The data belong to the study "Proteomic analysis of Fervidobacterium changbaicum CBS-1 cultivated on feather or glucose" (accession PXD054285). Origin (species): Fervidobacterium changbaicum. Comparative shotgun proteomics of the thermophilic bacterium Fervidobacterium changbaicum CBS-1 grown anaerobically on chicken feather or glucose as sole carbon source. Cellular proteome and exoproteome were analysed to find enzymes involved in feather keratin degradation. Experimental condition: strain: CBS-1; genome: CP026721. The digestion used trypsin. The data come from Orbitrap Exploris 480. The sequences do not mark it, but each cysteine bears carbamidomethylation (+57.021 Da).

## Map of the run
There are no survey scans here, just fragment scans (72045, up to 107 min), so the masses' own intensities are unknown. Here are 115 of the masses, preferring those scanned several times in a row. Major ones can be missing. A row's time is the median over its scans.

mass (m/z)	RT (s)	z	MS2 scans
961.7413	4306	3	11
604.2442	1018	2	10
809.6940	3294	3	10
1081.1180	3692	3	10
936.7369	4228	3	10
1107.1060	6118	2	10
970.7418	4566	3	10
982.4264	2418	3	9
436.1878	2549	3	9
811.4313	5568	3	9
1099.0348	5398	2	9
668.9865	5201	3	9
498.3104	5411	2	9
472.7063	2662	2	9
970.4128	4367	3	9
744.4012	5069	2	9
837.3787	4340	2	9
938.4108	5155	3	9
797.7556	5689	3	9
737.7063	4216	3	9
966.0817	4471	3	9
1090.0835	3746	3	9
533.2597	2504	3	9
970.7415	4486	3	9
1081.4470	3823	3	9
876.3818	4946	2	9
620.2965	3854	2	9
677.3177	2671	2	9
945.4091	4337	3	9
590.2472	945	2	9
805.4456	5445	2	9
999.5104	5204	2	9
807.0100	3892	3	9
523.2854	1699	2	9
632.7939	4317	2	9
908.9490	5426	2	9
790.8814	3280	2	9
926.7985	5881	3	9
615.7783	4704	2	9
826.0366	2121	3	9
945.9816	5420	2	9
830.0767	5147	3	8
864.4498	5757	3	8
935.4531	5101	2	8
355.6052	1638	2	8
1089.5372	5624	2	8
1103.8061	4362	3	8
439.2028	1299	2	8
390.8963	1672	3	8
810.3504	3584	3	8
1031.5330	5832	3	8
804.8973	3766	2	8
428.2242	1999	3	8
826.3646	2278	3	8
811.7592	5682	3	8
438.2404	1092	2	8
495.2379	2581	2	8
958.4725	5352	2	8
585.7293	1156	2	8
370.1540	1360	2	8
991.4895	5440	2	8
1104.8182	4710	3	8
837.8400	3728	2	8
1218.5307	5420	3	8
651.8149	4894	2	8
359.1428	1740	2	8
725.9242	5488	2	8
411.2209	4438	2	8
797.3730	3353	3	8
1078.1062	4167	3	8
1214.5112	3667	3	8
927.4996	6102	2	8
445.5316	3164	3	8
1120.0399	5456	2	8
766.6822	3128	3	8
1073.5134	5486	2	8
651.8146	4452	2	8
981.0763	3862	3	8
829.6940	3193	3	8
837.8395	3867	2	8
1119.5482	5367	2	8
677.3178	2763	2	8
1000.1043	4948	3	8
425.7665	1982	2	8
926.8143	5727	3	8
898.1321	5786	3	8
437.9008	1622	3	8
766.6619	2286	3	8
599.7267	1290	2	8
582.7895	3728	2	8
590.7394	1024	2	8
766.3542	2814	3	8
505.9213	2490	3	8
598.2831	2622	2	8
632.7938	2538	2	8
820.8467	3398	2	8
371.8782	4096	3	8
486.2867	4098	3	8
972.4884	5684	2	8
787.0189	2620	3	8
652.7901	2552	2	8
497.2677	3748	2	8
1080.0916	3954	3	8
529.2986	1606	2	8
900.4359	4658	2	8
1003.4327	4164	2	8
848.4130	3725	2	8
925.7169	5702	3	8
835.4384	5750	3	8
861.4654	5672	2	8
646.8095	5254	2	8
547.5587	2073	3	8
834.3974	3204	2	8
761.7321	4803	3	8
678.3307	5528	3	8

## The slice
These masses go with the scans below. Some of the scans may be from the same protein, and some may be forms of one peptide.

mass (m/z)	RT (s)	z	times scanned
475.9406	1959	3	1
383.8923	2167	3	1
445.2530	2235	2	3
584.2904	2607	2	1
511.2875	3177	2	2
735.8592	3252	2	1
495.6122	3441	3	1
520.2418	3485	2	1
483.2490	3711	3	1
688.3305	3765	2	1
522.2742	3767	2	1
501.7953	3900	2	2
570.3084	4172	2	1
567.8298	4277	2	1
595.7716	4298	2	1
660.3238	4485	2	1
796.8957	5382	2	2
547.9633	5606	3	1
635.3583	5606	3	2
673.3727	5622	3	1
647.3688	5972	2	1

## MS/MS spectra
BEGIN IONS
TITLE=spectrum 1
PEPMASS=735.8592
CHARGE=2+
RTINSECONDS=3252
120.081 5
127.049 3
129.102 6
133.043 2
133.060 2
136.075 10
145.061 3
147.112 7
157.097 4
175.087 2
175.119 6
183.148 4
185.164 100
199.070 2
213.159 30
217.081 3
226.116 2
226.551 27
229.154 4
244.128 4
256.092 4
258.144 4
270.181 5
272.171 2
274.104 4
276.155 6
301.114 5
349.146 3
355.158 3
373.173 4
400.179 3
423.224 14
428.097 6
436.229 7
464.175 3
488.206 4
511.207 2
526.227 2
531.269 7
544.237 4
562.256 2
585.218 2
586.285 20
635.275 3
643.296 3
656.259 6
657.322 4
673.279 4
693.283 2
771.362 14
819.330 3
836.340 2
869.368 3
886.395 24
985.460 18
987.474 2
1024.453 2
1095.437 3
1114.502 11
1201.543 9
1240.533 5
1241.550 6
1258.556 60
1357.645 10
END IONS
Fragment annotation:
* 147.11 = y1
* 276.16 = y2
* 423.22 = y3
* 586.29 = y4
* 657.32 = y5
* 771.36 = y6
* 886.40 = y7
* 985.46 = y8
* 1114.50 = y9
* 1201.54 = y10
* 1258.56 = y11
* 213.16 = b2
* 270.18 = b3
* 129.10 = y1-H2O
* 258.14 = y2-H2O
* 869.37 = y7-NH3
* 185.16 = a2
* 127.05 = int(GS-H2O)
* 145.06 = int(GS)
* 157.10 = int(VG)
* 199.07 = int(SE-H2O)
* 217.08 = int(SE)
* 226.12 = int(VGS-H2O)
* 244.13 = int(VGS)
* 256.09 = int(GSE-H2O)
* 274.10 = int(GSE)
* 301.11 = int(DNA)
* 373.17 = int(VGSE)
* 400.18 = int(VDNA)
* 464.18 = int(DNAY)
* 120.08 = immonium F
* 136.08 = immonium Y
Likeliest peptide: IVGSEVDNAYFEK
Est. probability: 0.99
Protein: Phospho-sugar mutase (CBS1_03985, A0ABX5QRM6)

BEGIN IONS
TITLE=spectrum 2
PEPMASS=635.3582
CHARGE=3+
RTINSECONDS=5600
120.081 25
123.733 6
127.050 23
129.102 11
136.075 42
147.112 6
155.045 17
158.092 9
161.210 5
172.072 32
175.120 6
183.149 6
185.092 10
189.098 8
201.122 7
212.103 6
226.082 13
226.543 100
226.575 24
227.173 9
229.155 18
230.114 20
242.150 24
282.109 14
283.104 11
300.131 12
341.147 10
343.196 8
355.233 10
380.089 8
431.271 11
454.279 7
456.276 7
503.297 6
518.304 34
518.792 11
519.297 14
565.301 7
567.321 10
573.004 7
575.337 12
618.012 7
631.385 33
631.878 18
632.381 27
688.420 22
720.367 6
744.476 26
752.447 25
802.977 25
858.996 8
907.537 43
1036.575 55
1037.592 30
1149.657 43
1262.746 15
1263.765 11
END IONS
Fragment annotation:
* 147.11 = y1
* 431.27 = y3
* 518.30 = y4
* 631.39 = y5
* 744.48 = y6
* 907.54 = y7
* 454.28 = y7++
* 1036.58 = y8
* 518.79 = y8++
* 1149.66 = y9
* 575.34 = y9++
* 1262.75 = y10
* 631.88 = y10++
* 688.42 = y11++
* 752.45 = y13++
* 802.98 = y14++
* 172.07 = b2
* 300.13 = b3
* 129.10 = y1-H2O
* 155.05 = b2-NH3
* 283.10 = b3-NH3
* 201.12 = int(LS)
* 212.10 = int(QT-H2O)
* 227.17 = int(LL)
* 230.11 = int(QT)
* 242.15 = int(GAL)
* 343.20 = int(TGAL)
* 355.23 = int(GALL)
* 136.08 = immonium Y
* 519.30 = y8++ iso1
* 632.38 = y10++ iso1
Likeliest peptide: GNQTGALLIEYLLSQRK
Est. probability: 0.99
Protein: Phospho-sugar mutase (CBS1_03985, A0ABX5QRM6)

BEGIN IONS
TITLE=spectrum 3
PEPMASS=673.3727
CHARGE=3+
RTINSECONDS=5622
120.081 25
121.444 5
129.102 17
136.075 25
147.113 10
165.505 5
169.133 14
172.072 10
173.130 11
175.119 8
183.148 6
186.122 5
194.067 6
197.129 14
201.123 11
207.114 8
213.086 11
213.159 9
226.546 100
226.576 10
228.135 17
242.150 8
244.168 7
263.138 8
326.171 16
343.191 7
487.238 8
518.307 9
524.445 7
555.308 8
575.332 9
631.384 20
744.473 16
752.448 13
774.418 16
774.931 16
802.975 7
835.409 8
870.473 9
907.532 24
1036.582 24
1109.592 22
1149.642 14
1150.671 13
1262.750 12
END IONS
Relative to scan 2, this peptide measures about 114.04 Da heavier. Shared peaks include that scan's y6, y7, y8, y9, y9++, y10, y13++ and y14++.
Fragment annotation:
* 147.11 = y1
* 518.31 = y4
* 631.38 = y5
* 744.47 = y6
* 907.53 = y7
* 1036.58 = y8
* 1149.64 = y9
* 575.33 = y9++
* 1262.75 = y10
* 752.45 = y13++
* 802.98 = y14++
* 172.07 = b2
* 129.10 = y1-H2O
* 242.15 = int(GAL)
* 136.08 = immonium Y
Likeliest peptide: NGNQTGALLIEYLLSQRK
Est. probability: 0.99
Protein: Phospho-sugar mutase (CBS1_03985, A0ABX5QRM6)

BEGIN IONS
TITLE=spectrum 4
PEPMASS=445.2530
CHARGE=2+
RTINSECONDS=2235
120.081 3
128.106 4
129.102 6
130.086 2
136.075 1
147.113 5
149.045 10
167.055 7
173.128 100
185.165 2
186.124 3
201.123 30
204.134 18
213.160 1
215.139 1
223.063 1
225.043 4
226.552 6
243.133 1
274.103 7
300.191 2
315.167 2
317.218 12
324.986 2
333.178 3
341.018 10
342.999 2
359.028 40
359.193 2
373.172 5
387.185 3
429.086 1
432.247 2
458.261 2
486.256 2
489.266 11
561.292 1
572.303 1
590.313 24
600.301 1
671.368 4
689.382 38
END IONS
Fragment annotation:
* 147.11 = y1
* 204.13 = y2
* 317.22 = y3
* 432.25 = y4
* 489.27 = y5
* 590.31 = y6
* 689.38 = y7
* 201.12 = b2
* 300.19 = b3
* 458.26 = b5
* 129.10 = y1-H2O
* 130.09 = y1-NH3
* 186.12 = y2-H2O
* 572.30 = y6-H2O
* 671.37 = y7-H2O
* 173.13 = a2
* 185.17 = int(IV-CO)
* 213.16 = int(IV)
* 274.10 = int(TGD)
* 373.17 = int(VTGD)
* 387.19 = int(TGDL)
Likeliest peptide: SIVTGDLGK
Est. probability: 0.99
Protein: Phospho-sugar mutase (CBS1_03985, A0ABX5QRM6)

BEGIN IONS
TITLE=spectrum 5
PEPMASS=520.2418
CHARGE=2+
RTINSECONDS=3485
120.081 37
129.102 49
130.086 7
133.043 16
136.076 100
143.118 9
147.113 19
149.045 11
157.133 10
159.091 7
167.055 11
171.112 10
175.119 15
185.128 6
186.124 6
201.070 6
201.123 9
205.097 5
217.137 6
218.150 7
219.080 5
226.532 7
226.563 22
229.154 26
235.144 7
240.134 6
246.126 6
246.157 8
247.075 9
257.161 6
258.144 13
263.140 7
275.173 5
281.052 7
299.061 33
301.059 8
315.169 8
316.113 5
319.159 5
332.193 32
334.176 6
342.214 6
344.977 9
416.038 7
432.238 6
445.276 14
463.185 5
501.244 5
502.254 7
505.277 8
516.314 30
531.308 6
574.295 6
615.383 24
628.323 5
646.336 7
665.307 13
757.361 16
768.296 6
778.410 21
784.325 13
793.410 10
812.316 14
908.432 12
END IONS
Fragment annotation:
* 147.11 = y1
* 218.15 = y2
* 531.31 = y5
* 646.34 = y6
* 793.41 = y7
* 908.43 = y8
* 247.08 = b2
* 129.10 = y1-H2O
* 130.09 = y1-NH3
* 201.12 = y2-NH3
* 628.32 = y6-H2O
* 219.08 = a2
* 120.08 = immonium F
Likeliest peptide: MDFDEALAK
Est. probability: 0.99
Protein: Phospho-sugar mutase (CBS1_03985, A0ABX5QRM6)
Likely co-fragmented peptide: GKGVYCIYVAIGQK (3+, m/z 519.28): b2 186.12, y2 275.17, y3 332.19, b4 342.21, y4 445.28, b5 505.28, y5 516.31, y6 615.38, b6 665.31

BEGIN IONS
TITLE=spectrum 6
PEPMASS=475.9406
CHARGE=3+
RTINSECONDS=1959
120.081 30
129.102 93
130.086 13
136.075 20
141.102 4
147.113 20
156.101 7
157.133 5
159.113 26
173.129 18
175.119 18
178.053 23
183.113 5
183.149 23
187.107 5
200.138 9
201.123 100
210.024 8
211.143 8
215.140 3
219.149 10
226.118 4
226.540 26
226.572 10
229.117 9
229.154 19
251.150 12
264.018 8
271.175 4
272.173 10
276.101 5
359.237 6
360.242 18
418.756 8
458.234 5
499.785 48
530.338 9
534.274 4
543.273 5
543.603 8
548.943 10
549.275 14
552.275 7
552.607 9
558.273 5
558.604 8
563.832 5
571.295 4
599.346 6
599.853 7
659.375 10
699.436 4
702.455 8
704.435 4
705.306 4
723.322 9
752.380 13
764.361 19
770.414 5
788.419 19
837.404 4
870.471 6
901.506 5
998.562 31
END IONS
Fragment annotation:
* 147.11 = y1
* 530.34 = y4
* 659.38 = y5
* 788.42 = y6
* 901.51 = y7
* 998.56 = y8
* 499.79 = y8++
* 563.83 = y9++
* 599.35 = y10++
* 229.12 = b2
* 129.10 = y1-H2O
* 130.09 = y1-NH3
* 200.14 = y3-NH3++
* 770.41 = y6-H2O
* 201.12 = a2
* 599.85 = y10++ iso1
Likeliest peptide: DIAKPIEENIRK
Est. probability: 0.99
Protein: Phospho-sugar mutase (CBS1_03985, A0ABX5QRM6)

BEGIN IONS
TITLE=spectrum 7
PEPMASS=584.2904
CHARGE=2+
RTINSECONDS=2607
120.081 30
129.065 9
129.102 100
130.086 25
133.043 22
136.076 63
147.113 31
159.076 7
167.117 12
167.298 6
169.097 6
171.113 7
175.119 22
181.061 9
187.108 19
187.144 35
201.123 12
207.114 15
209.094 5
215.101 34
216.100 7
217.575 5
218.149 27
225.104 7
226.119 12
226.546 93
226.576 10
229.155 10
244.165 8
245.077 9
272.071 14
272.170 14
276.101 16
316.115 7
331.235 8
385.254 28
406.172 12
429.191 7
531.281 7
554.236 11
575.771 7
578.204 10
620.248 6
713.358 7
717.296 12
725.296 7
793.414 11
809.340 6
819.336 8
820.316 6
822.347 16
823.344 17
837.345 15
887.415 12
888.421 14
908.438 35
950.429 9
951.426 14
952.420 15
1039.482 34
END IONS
Against scan 5, this peptide measures about 128.10 Da heavier. Shared peaks include that scan's y1, y2, y7 and y8.
Fragment annotation:
* 147.11 = y1
* 218.15 = y2
* 331.24 = y3
* 793.41 = y7
* 908.44 = y8
* 1039.48 = y9
* 837.35 = b7
* 950.43 = b8
* 129.10 = y1-H2O
* 130.09 = y1-NH3
* 201.12 = y2-NH3
* 819.34 = b7-H2O
* 820.32 = b7-NH3
* 575.77 = precursor-NH3++
* 316.12 = int(DEA)
* 120.08 = immonium F
Likeliest peptide: KMDFDEALAK
Est. probability: 0.95
Protein: Phospho-sugar mutase (CBS1_03985, A0ABX5QRM6)

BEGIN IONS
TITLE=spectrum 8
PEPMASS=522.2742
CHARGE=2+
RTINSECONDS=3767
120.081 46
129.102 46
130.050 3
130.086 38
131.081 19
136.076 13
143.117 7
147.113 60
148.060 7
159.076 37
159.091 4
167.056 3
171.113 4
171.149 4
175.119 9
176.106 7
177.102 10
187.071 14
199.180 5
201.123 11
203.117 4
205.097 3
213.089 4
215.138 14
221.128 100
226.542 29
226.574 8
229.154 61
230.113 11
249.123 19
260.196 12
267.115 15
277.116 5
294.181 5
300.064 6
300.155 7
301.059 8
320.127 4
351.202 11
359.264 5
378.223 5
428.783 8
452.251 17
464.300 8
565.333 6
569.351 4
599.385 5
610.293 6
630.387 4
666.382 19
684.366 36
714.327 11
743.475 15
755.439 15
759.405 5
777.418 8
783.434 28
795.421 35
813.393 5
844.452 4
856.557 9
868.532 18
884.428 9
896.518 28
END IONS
Fragment annotation:
* 147.11 = y1
* 294.18 = y2
* 351.20 = y3
* 452.25 = y4
* 565.33 = y5
* 666.38 = y6
* 795.42 = y7
* 249.12 = b2
* 129.10 = y1-H2O
* 130.09 = y1-NH3
* 777.42 = y7-H2O
* 221.13 = a2
* 120.08 = immonium F
Likeliest peptide: TFETLTGFK
Est. probability: 0.99
Protein: Phospho-sugar mutase (CBS1_03985, A0ABX5QRM6)

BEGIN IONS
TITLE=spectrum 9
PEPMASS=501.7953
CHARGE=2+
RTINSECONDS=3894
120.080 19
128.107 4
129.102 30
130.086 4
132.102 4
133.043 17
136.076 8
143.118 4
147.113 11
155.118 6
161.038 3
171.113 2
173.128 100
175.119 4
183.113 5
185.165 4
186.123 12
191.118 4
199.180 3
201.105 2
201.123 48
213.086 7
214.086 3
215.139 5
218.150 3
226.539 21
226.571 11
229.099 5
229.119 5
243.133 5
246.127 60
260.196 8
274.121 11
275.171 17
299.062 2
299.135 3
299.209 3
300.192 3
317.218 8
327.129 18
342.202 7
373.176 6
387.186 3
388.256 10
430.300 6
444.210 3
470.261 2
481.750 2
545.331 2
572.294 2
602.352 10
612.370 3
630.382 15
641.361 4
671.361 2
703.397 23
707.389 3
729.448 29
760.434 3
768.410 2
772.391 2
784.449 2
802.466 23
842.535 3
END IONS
Compared with scan 4, the neutral mass is about 113.08 Da heavier. The peaks in common include that scan's b2 and b3. Moved by the same mass: scan 4's y1 to 260.20 (y2 here), y2 to 317.22 (y3 here), y3 to 430.30 (y4 here), y4 to 545.33 (y5 here), y5 to 602.35 (y6 here).
Fragment annotation:
* 132.10 = y1
* 260.20 = y2
* 317.22 = y3
* 430.30 = y4
* 545.33 = y5
* 602.35 = y6
* 703.40 = y7
* 802.47 = y8
* 201.12 = b2
* 300.19 = b3
* 299.21 = y3-H2O
* 784.45 = y8-H2O
* 183.11 = b2-H2O
* 173.13 = a2
* 387.19 = int(TGDL)
Likeliest peptide: SIVTGDLGKL
Est. probability: 0.99
Protein: Phospho-sugar mutase (CBS1_03985, A0ABX5QRM6)

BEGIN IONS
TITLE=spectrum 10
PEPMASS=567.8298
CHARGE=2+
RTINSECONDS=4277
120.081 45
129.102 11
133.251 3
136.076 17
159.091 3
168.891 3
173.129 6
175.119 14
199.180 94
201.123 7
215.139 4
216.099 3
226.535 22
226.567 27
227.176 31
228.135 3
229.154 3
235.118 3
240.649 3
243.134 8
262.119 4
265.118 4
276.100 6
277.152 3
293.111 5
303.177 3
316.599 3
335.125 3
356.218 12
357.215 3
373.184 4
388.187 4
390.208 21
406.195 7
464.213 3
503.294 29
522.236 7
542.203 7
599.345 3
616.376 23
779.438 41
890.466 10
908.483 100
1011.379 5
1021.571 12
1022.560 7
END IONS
Fragment annotation:
* 175.12 = y1
* 303.18 = y2
* 390.21 = y3
* 503.29 = y4
* 616.38 = y5
* 779.44 = y6
* 908.48 = y7
* 1021.57 = y8
* 227.18 = b2
* 356.22 = b3
* 373.18 = y3-NH3
* 599.35 = y5-NH3
* 890.47 = y7-H2O
* 199.18 = a2
* 173.13 = int(LS-CO)
* 201.12 = int(LS)
* 215.14 = int(IE-CO)
* 216.10 = int(SQ)
* 243.13 = int(IE)
* 265.12 = int(EY-CO)
* 277.15 = int(YL)
* 293.11 = int(EY)
* 388.19 = int(IEY-H2O)
* 406.20 = int(IEY)
* 136.08 = immonium Y
Likeliest peptide: LIEYLLSQR
Est. probability: 0.99
Protein: Phospho-sugar mutase (CBS1_03985, A0ABX5QRM6)

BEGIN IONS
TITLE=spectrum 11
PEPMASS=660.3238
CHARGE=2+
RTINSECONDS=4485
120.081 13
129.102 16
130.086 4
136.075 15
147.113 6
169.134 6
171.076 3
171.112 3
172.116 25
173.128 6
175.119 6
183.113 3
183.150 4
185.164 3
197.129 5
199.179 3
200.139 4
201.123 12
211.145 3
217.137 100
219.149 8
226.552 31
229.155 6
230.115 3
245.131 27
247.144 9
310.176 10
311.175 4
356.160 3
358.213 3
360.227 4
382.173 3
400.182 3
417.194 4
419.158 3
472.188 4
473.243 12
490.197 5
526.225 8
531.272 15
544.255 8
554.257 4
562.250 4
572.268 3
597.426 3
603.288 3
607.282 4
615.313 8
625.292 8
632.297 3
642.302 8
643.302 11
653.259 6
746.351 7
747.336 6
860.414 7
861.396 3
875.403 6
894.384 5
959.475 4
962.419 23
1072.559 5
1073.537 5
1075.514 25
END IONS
Fragment annotation:
* 147.11 = y1
* 310.18 = y2
* 473.24 = y3
* 615.31 = y5
* 746.35 = y6
* 875.40 = y7
* 962.42 = y8
* 1075.51 = y9
* 245.13 = b2
* 358.21 = b3
* 129.10 = y1-H2O
* 130.09 = y1-NH3
* 217.14 = a2
* 173.13 = int(IS-CO)
* 183.11 = int(IS-H2O)
* 201.12 = int(IS)
* 419.16 = int(SEMA)
* 136.08 = immonium Y
Likeliest peptide: MIISEMAAYYK
Est. probability: 0.50
Close rivals: MLISEMAAYYK [0.50]
I/L variants: identical fragment masses.
Protein: Phospho-sugar mutase (CBS1_03985, A0ABX5QRM6)

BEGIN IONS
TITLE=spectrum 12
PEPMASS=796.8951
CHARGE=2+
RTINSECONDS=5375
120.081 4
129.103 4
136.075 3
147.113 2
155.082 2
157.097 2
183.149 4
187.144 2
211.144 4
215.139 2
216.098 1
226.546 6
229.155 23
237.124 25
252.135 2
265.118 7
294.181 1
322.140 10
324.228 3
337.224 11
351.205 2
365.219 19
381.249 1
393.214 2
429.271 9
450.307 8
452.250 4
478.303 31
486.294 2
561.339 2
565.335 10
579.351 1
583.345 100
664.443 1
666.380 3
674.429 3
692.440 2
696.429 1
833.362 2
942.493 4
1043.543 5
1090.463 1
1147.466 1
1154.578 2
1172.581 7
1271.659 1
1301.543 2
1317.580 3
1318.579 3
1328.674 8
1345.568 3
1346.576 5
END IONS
Against scan 8, the neutral mass is about 549.24 Da heavier. Recurring here: scan 8's y1, y2, y3, y4, y5 and y6.
Fragment annotation:
* 147.11 = y1
* 294.18 = y2
* 351.21 = y3
* 452.25 = y4
* 565.34 = y5
* 666.38 = y6
* 942.49 = y8
* 1043.54 = y9
* 1172.58 = y10
* 1271.66 = y11
* 1328.67 = y12
* 265.12 = b2
* 322.14 = b3
* 129.10 = y1-H2O
* 1154.58 = y10-H2O
* 237.12 = a2
* 120.08 = immonium F
* 136.08 = immonium Y
Likeliest peptide: TYGVETFETLTGFK
Est. probability: 0.99
Protein: Phospho-sugar mutase (CBS1_03985, A0ABX5QRM6)

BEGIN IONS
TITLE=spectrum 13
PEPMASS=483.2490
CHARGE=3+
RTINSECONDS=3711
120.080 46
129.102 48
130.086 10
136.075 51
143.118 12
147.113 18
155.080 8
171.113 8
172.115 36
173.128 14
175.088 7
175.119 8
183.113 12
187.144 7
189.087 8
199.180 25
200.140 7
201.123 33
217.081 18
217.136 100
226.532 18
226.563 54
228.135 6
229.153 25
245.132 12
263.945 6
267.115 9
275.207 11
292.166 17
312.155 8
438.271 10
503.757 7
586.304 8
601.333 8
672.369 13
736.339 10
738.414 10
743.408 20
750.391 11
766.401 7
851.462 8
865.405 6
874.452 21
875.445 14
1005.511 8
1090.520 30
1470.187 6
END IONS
Fragment annotation:
* 147.11 = y1
* 275.21 = y2
* 438.27 = y3
* 601.33 = y4
* 672.37 = y5
* 743.41 = y6
* 874.45 = y7
* 1090.52 = y9
* 245.13 = b2
* 129.10 = y1-H2O
* 130.09 = y1-NH3
* 217.14 = a2
* 136.08 = immonium Y
Likeliest peptide: MIISEMAAYYKK
Est. probability: 0.50
Close rivals: MLISEMAAYYKK [0.50]
I/L variants: identical fragment masses.
Protein: Phospho-sugar mutase (CBS1_03985, A0ABX5QRM6)

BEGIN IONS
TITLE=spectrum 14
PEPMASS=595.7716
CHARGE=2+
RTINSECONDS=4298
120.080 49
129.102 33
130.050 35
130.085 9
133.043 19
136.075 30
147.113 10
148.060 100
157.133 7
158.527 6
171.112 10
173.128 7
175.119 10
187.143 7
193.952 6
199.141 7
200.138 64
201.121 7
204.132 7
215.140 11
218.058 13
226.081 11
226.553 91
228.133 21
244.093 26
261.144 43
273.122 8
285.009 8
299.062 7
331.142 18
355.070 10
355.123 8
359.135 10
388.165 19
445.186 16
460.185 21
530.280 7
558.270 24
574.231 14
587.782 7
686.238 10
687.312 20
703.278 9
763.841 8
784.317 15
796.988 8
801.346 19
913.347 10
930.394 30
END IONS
Fragment annotation:
* 148.06 = y1
* 261.14 = y2
* 228.13 = b2
* 388.17 = b3
* 445.19 = b4
* 558.27 = b5
* 687.31 = b6
* 801.35 = b7
* 930.39 = b8
* 130.05 = y1-H2O
* 784.32 = b7-NH3
* 200.14 = a2
* 171.11 = int(GL)
* 218.06 = int(CG)
* 226.08 = int(EN-H2O)
* 244.09 = int(EN)
* 331.14 = int(ICG)
* 460.19 = int(CGLE)
* 133.04 = immonium C(cam)
Likeliest peptide: NICGLENELE
Est. probability: 0.99
Protein: Phospho-sugar mutase (CBS1_03985, A0ABX5QRM6)

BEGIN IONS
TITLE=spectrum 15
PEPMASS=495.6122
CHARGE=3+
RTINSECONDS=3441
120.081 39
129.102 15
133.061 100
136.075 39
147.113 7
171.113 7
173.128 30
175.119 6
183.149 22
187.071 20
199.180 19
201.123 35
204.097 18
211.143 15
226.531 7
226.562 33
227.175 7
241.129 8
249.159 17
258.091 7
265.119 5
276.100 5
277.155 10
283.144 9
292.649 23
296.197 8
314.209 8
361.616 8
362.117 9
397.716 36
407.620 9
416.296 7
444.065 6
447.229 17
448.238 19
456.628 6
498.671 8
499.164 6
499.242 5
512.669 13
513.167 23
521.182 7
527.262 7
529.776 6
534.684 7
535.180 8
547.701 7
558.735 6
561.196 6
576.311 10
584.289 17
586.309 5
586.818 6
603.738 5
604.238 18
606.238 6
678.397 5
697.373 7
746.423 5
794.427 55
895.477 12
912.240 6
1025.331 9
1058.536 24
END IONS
Fragment annotation:
* 175.12 = y1
* 447.23 = y5
* 584.29 = y6
* 292.65 = y6++
* 697.37 = y7
* 794.43 = y8
* 397.72 = y8++
* 895.48 = y9
* 448.24 = y9++
* 1058.54 = y10
* 529.78 = y10++
* 586.31 = y11++
* 201.12 = b2
* 314.21 = b3
* 296.20 = b3-H2O
* 173.13 = a2
* 136.08 = immonium Y
Likeliest peptide: ISIIYTPLHGTGGR
Est. probability: 0.99
Protein: Phospho-sugar mutase (CBS1_03985, A0ABX5QRM6)

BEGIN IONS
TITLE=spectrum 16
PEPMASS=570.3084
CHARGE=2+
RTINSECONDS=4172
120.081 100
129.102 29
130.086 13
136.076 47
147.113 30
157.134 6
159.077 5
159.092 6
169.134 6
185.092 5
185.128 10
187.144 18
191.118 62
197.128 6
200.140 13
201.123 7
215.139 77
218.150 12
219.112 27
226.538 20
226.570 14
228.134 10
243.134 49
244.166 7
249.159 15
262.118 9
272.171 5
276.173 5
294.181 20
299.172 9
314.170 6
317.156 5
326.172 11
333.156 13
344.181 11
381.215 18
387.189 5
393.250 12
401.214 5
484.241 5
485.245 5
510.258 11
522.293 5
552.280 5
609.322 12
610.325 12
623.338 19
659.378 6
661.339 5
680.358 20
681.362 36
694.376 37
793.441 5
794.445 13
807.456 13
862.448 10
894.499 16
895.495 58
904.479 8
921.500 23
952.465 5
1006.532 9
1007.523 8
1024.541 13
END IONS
Fragment annotation:
* 147.11 = y1
* 218.15 = y2
* 381.22 = y3
* 510.26 = y4
* 623.34 = y5
* 694.38 = y6
* 807.46 = y7
* 921.50 = y8
* 219.11 = b2
* 333.16 = b3
* 129.10 = y1-H2O
* 130.09 = y1-NH3
* 200.14 = y2-H2O
* 201.12 = y2-NH3
* 904.48 = y8-NH3
* 191.12 = a2
* 157.13 = int(LA-CO)
* 185.13 = int(LA)
* 228.13 = int(NL)
* 262.12 = int(FN)
* 299.17 = int(NLA)
* 314.17 = int(ALE)
* 120.08 = immonium F
* 136.08 = immonium Y
Likeliest peptide: AFNLALEYAK
Est. probability: 0.99
Protein: Phospho-sugar mutase (CBS1_03985, A0ABX5QRM6)
Likely co-fragmented peptide: IETLASEVFK (2+, m/z 568.81): b2 243.13, y2 294.18, b3 344.18, y3 393.25, y4 522.29, y5 609.32, y6 680.36, y7 793.44

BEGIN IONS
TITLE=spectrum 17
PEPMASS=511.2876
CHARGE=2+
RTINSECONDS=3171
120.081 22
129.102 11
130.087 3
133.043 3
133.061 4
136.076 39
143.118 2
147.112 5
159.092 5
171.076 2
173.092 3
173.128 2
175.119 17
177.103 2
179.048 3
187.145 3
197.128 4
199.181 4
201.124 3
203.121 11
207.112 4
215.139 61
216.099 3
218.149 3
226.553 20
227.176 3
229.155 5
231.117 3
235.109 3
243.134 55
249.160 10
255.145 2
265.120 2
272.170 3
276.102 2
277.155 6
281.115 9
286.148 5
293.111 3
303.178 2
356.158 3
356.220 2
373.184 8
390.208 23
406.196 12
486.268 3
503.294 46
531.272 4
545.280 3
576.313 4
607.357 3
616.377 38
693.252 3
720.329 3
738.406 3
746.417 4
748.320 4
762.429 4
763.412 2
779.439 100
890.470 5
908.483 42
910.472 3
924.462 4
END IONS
Against scan 10, this peptide measures about 113.08 Da lighter. Recurring here: scan 10's y1, y2, y3, y4, y5, y6 and y7. Shifted by that mass: that scan's b3 to 243.13 (b2 here).
Fragment annotation:
* 175.12 = y1
* 303.18 = y2
* 390.21 = y3
* 503.29 = y4
* 616.38 = y5
* 779.44 = y6
* 908.48 = y7
* 243.13 = b2
* 406.20 = b3
* 286.15 = y2-NH3
* 373.18 = y3-NH3
* 486.27 = y4-NH3
* 890.47 = y7-H2O
* 215.14 = a2
* 173.13 = int(LS-CO)
* 199.18 = int(LL-CO)
* 201.12 = int(LS)
* 216.10 = int(SQ)
* 227.18 = int(LL)
* 249.16 = int(YL-CO)
* 265.12 = int(EY-CO)
* 277.16 = int(YL)
* 293.11 = int(EY)
* 136.08 = immonium Y
Likeliest peptide: IEYLLSQR
Est. probability: 0.99
Protein: Phospho-sugar mutase (CBS1_03985, A0ABX5QRM6)

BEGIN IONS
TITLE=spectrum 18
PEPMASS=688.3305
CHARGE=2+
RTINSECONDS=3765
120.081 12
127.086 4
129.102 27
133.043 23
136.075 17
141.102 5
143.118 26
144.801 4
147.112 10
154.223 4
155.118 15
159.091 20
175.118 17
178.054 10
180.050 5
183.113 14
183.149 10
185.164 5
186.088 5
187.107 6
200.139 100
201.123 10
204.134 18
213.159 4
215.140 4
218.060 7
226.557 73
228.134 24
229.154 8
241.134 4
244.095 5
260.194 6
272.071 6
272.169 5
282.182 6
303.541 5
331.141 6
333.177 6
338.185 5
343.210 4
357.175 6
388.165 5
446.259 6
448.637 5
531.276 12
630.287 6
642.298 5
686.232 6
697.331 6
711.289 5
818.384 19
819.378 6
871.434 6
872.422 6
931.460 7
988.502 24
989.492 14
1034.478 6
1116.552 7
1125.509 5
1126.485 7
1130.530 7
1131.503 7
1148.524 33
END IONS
Relative to scan 14, the neutral mass is about 185.12 Da heavier. Shared peaks include that scan's b2 and b3. Moved by the same mass: that scan's y1 to 333.18 (y3 here), y2 to 446.26 (y4 here).
Fragment annotation:
* 147.11 = y1
* 204.13 = y2
* 333.18 = y3
* 446.26 = y4
* 818.38 = y7
* 988.50 = y9
* 1148.52 = y10
* 228.13 = b2
* 388.17 = b3
* 129.10 = y1-H2O
* 187.11 = y2-NH3
* 1131.50 = y10-NH3
* 200.14 = a2
* 331.14 = int(ICG)
* 357.18 = int(LEN)
* 133.04 = immonium C(cam)
Likeliest peptide: NICGLENELEGK
Est. probability: 0.99
Protein: Phospho-sugar mutase (CBS1_03985, A0ABX5QRM6)

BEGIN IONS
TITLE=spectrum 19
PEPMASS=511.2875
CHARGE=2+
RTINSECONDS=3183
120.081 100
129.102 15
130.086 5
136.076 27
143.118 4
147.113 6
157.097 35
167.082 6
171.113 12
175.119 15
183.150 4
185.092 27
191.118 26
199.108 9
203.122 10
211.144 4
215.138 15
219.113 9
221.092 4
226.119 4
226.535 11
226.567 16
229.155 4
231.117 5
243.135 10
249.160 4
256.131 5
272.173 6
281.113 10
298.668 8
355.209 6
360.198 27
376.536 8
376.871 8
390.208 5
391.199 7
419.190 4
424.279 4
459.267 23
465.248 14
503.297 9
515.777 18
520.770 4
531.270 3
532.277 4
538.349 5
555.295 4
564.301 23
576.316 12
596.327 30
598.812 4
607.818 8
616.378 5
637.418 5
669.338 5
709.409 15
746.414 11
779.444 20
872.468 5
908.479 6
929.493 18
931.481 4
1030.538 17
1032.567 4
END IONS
The same precursor as scan 17 and at about the same time. Shared peaks include that scan's b2, y1, y3, y4, y5, y6 and y7.
Fragment annotation:
* 175.12 = y1
* 390.21 = y3
* 503.30 = y4
* 616.38 = y5
* 779.44 = y6
* 908.48 = y7
* 243.14 = b2
* 215.14 = a2
* 136.08 = immonium Y
Likeliest peptide: IEYLLSQR
Est. probability: 0.90
Protein: Phospho-sugar mutase (CBS1_03985, A0ABX5QRM6)

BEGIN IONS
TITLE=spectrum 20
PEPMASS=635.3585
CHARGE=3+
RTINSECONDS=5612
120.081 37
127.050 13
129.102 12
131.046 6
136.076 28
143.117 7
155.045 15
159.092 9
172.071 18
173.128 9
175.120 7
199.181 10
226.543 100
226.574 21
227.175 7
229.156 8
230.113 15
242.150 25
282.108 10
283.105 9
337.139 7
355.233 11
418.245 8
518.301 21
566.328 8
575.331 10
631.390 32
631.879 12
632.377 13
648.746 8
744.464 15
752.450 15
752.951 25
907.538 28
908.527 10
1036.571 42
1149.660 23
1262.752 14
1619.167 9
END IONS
Same precursor as scan 2 and at about the same time. Shared peaks include scan 2's y6, y7, y8, y9, y9++, y10, y10++ and y13++.
Fragment annotation:
* 518.30 = y4
* 631.39 = y5
* 744.46 = y6
* 907.54 = y7
* 1036.57 = y8
* 1149.66 = y9
* 575.33 = y9++
* 1262.75 = y10
* 631.88 = y10++
* 752.45 = y13++
* 172.07 = b2
* 129.10 = y1-H2O
* 566.33 = y9-H2O++
* 155.05 = b2-NH3
* 283.11 = b3-NH3
* 199.18 = int(LL-CO)
* 227.18 = int(LL)
* 230.11 = int(QT)
* 242.15 = int(GAL)
* 355.23 = int(GALL)
* 136.08 = immonium Y
* 632.38 = y10++ iso1
* 752.95 = y13++ iso1
Likeliest peptide: GNQTGALLIEYLLSQRK
Est. probability: 0.99
Protein: Phospho-sugar mutase (CBS1_03985, A0ABX5QRM6)

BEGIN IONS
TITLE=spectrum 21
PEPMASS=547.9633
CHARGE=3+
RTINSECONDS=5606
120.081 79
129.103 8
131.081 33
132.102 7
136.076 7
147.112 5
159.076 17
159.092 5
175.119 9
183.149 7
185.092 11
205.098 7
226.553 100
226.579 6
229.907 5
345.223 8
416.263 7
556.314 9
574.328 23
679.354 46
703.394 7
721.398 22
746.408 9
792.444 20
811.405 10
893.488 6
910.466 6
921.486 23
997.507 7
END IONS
Fragment annotation:
* 175.12 = y1
* 345.22 = y3
* 416.26 = y4
* 574.33 = y6
* 721.40 = y7
* 679.35 = b5
* 792.44 = b6
* 921.49 = b7
* 556.31 = y6-H2O
* 703.39 = y7-H2O
* 893.49 = a7
* 131.08 = int(GT-CO)
* 159.08 = int(GT)
* 205.10 = int(FG)
* 120.08 = immonium F
Likeliest peptide: RFLFDLEFGTAGLR
Est. probability: 0.99
Protein: Phospho-sugar mutase (CBS1_03985, A0ABX5QRM6)

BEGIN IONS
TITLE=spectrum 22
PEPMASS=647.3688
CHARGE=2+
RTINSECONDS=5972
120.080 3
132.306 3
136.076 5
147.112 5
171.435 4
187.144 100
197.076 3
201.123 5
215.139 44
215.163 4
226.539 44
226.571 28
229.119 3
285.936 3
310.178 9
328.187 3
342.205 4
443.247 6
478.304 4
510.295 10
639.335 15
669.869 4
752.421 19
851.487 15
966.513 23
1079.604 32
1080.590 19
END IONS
Fragment annotation:
* 147.11 = y1
* 310.18 = y2
* 510.30 = y4
* 639.34 = y5
* 752.42 = y6
* 851.49 = y7
* 966.51 = y8
* 1079.60 = y9
* 215.14 = b2
* 443.25 = b4
* 187.14 = a2
* 201.12 = int(SL)
* 229.12 = int(LD)
* 328.19 = int(LDV)
* 342.21 = int(LLD)
* 136.08 = immonium Y
Likeliest peptide: TLLDVLESLYK
Est. probability: 0.50
Close rivals: TLIDVLESLYK [0.50]
I/L variants: identical fragment masses.
Protein: Phospho-sugar mutase (CBS1_03985, A0ABX5QRM6)

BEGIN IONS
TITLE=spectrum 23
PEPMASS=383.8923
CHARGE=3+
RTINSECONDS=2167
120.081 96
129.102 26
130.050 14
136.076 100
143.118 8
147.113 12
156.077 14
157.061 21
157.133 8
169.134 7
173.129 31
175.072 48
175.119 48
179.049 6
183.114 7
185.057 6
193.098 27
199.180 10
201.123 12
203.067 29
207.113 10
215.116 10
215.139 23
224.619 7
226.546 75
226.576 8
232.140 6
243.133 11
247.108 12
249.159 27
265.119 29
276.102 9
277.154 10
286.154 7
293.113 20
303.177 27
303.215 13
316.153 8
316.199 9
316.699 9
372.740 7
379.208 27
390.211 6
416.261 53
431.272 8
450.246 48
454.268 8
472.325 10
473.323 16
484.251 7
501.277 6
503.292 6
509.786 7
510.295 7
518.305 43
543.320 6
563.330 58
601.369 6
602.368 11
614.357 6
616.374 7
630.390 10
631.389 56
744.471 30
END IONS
Compared with scan 17, this peptide measures about 128.09 Da heavier. Shared peaks include scan 17's b2. Shifted by that mass: scan 17's y1 to 303.22 (y2 here), y2 to 431.27 (y3 here), y3 to 518.31 (y4 here), y4 to 631.39 (y5 here), y5 to 744.47 (y6 here).
Fragment annotation:
* 147.11 = y1
* 303.22 = y2
* 431.27 = y3
* 518.31 = y4
* 631.39 = y5
* 316.20 = y5++
* 744.47 = y6
* 372.74 = y6++
* 454.27 = y7++
* 243.13 = b2
* 129.10 = y1-H2O
* 509.79 = y8-H2O++
* 501.28 = b4-H2O
* 614.36 = b5-H2O
* 215.14 = a2
* 136.08 = immonium Y
Likeliest peptide: IEYLLSQRK
Est. probability: 0.99
Protein: Phospho-sugar mutase (CBS1_03985, A0ABX5QRM6)

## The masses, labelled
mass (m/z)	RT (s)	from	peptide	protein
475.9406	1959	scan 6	DIAKPIEENIRK	Phospho-sugar mutase (A0ABX5QRM6)
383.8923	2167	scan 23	IEYLLSQRK	Phospho-sugar mutase (A0ABX5QRM6)
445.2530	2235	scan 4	SIVTGDLGK	Phospho-sugar mutase (A0ABX5QRM6)
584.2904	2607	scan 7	KMDFDEALAK	Phospho-sugar mutase (A0ABX5QRM6)
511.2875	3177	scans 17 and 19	IEYLLSQR	Phospho-sugar mutase (A0ABX5QRM6)
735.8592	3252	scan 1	IVGSEVDNAYFEK	Phospho-sugar mutase (A0ABX5QRM6)
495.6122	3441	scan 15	ISIIYTPLHGTGGR	Phospho-sugar mutase (A0ABX5QRM6)
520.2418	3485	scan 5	MDFDEALAK	Phospho-sugar mutase (A0ABX5QRM6)
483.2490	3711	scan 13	MIISEMAAYYKK (I or L uncertain)	Phospho-sugar mutase (A0ABX5QRM6)
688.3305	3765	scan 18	NICGLENELEGK	Phospho-sugar mutase (A0ABX5QRM6)
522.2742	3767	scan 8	TFETLTGFK	Phospho-sugar mutase (A0ABX5QRM6)
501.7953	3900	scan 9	SIVTGDLGKL	Phospho-sugar mutase (A0ABX5QRM6)
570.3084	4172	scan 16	AFNLALEYAK	Phospho-sugar mutase (A0ABX5QRM6)
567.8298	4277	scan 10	LIEYLLSQR	Phospho-sugar mutase (A0ABX5QRM6)
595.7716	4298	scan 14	NICGLENELE	Phospho-sugar mutase (A0ABX5QRM6)
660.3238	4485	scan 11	MIISEMAAYYK (I or L uncertain)	Phospho-sugar mutase (A0ABX5QRM6)
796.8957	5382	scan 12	TYGVETFETLTGFK	Phospho-sugar mutase (A0ABX5QRM6)
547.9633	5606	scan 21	RFLFDLEFGTAGLR	Phospho-sugar mutase (A0ABX5QRM6)
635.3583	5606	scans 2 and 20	GNQTGALLIEYLLSQRK	Phospho-sugar mutase (A0ABX5QRM6)
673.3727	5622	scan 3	NGNQTGALLIEYLLSQRK	Phospho-sugar mutase (A0ABX5QRM6)
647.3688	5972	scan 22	TLLDVLESLYK (I or L uncertain)	Phospho-sugar mutase (A0ABX5QRM6)

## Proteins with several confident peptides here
- Scans 1, 2, 3, 4, 5, 6, 7, 8, 9, 10, 11, 12, 13, 14, 15, 16, 17, 18, 19, 20, 21, 22 and 23: 21 peptides of Phospho-sugar mutase (CBS1_03985, A0ABX5QRM6). These scans cover residues 38-51, 169-180, 189-198, 203-215, 229-242, 282-291, 322-339, 353-362, 366-391, 420-431 and 435-445 of its 573 residues.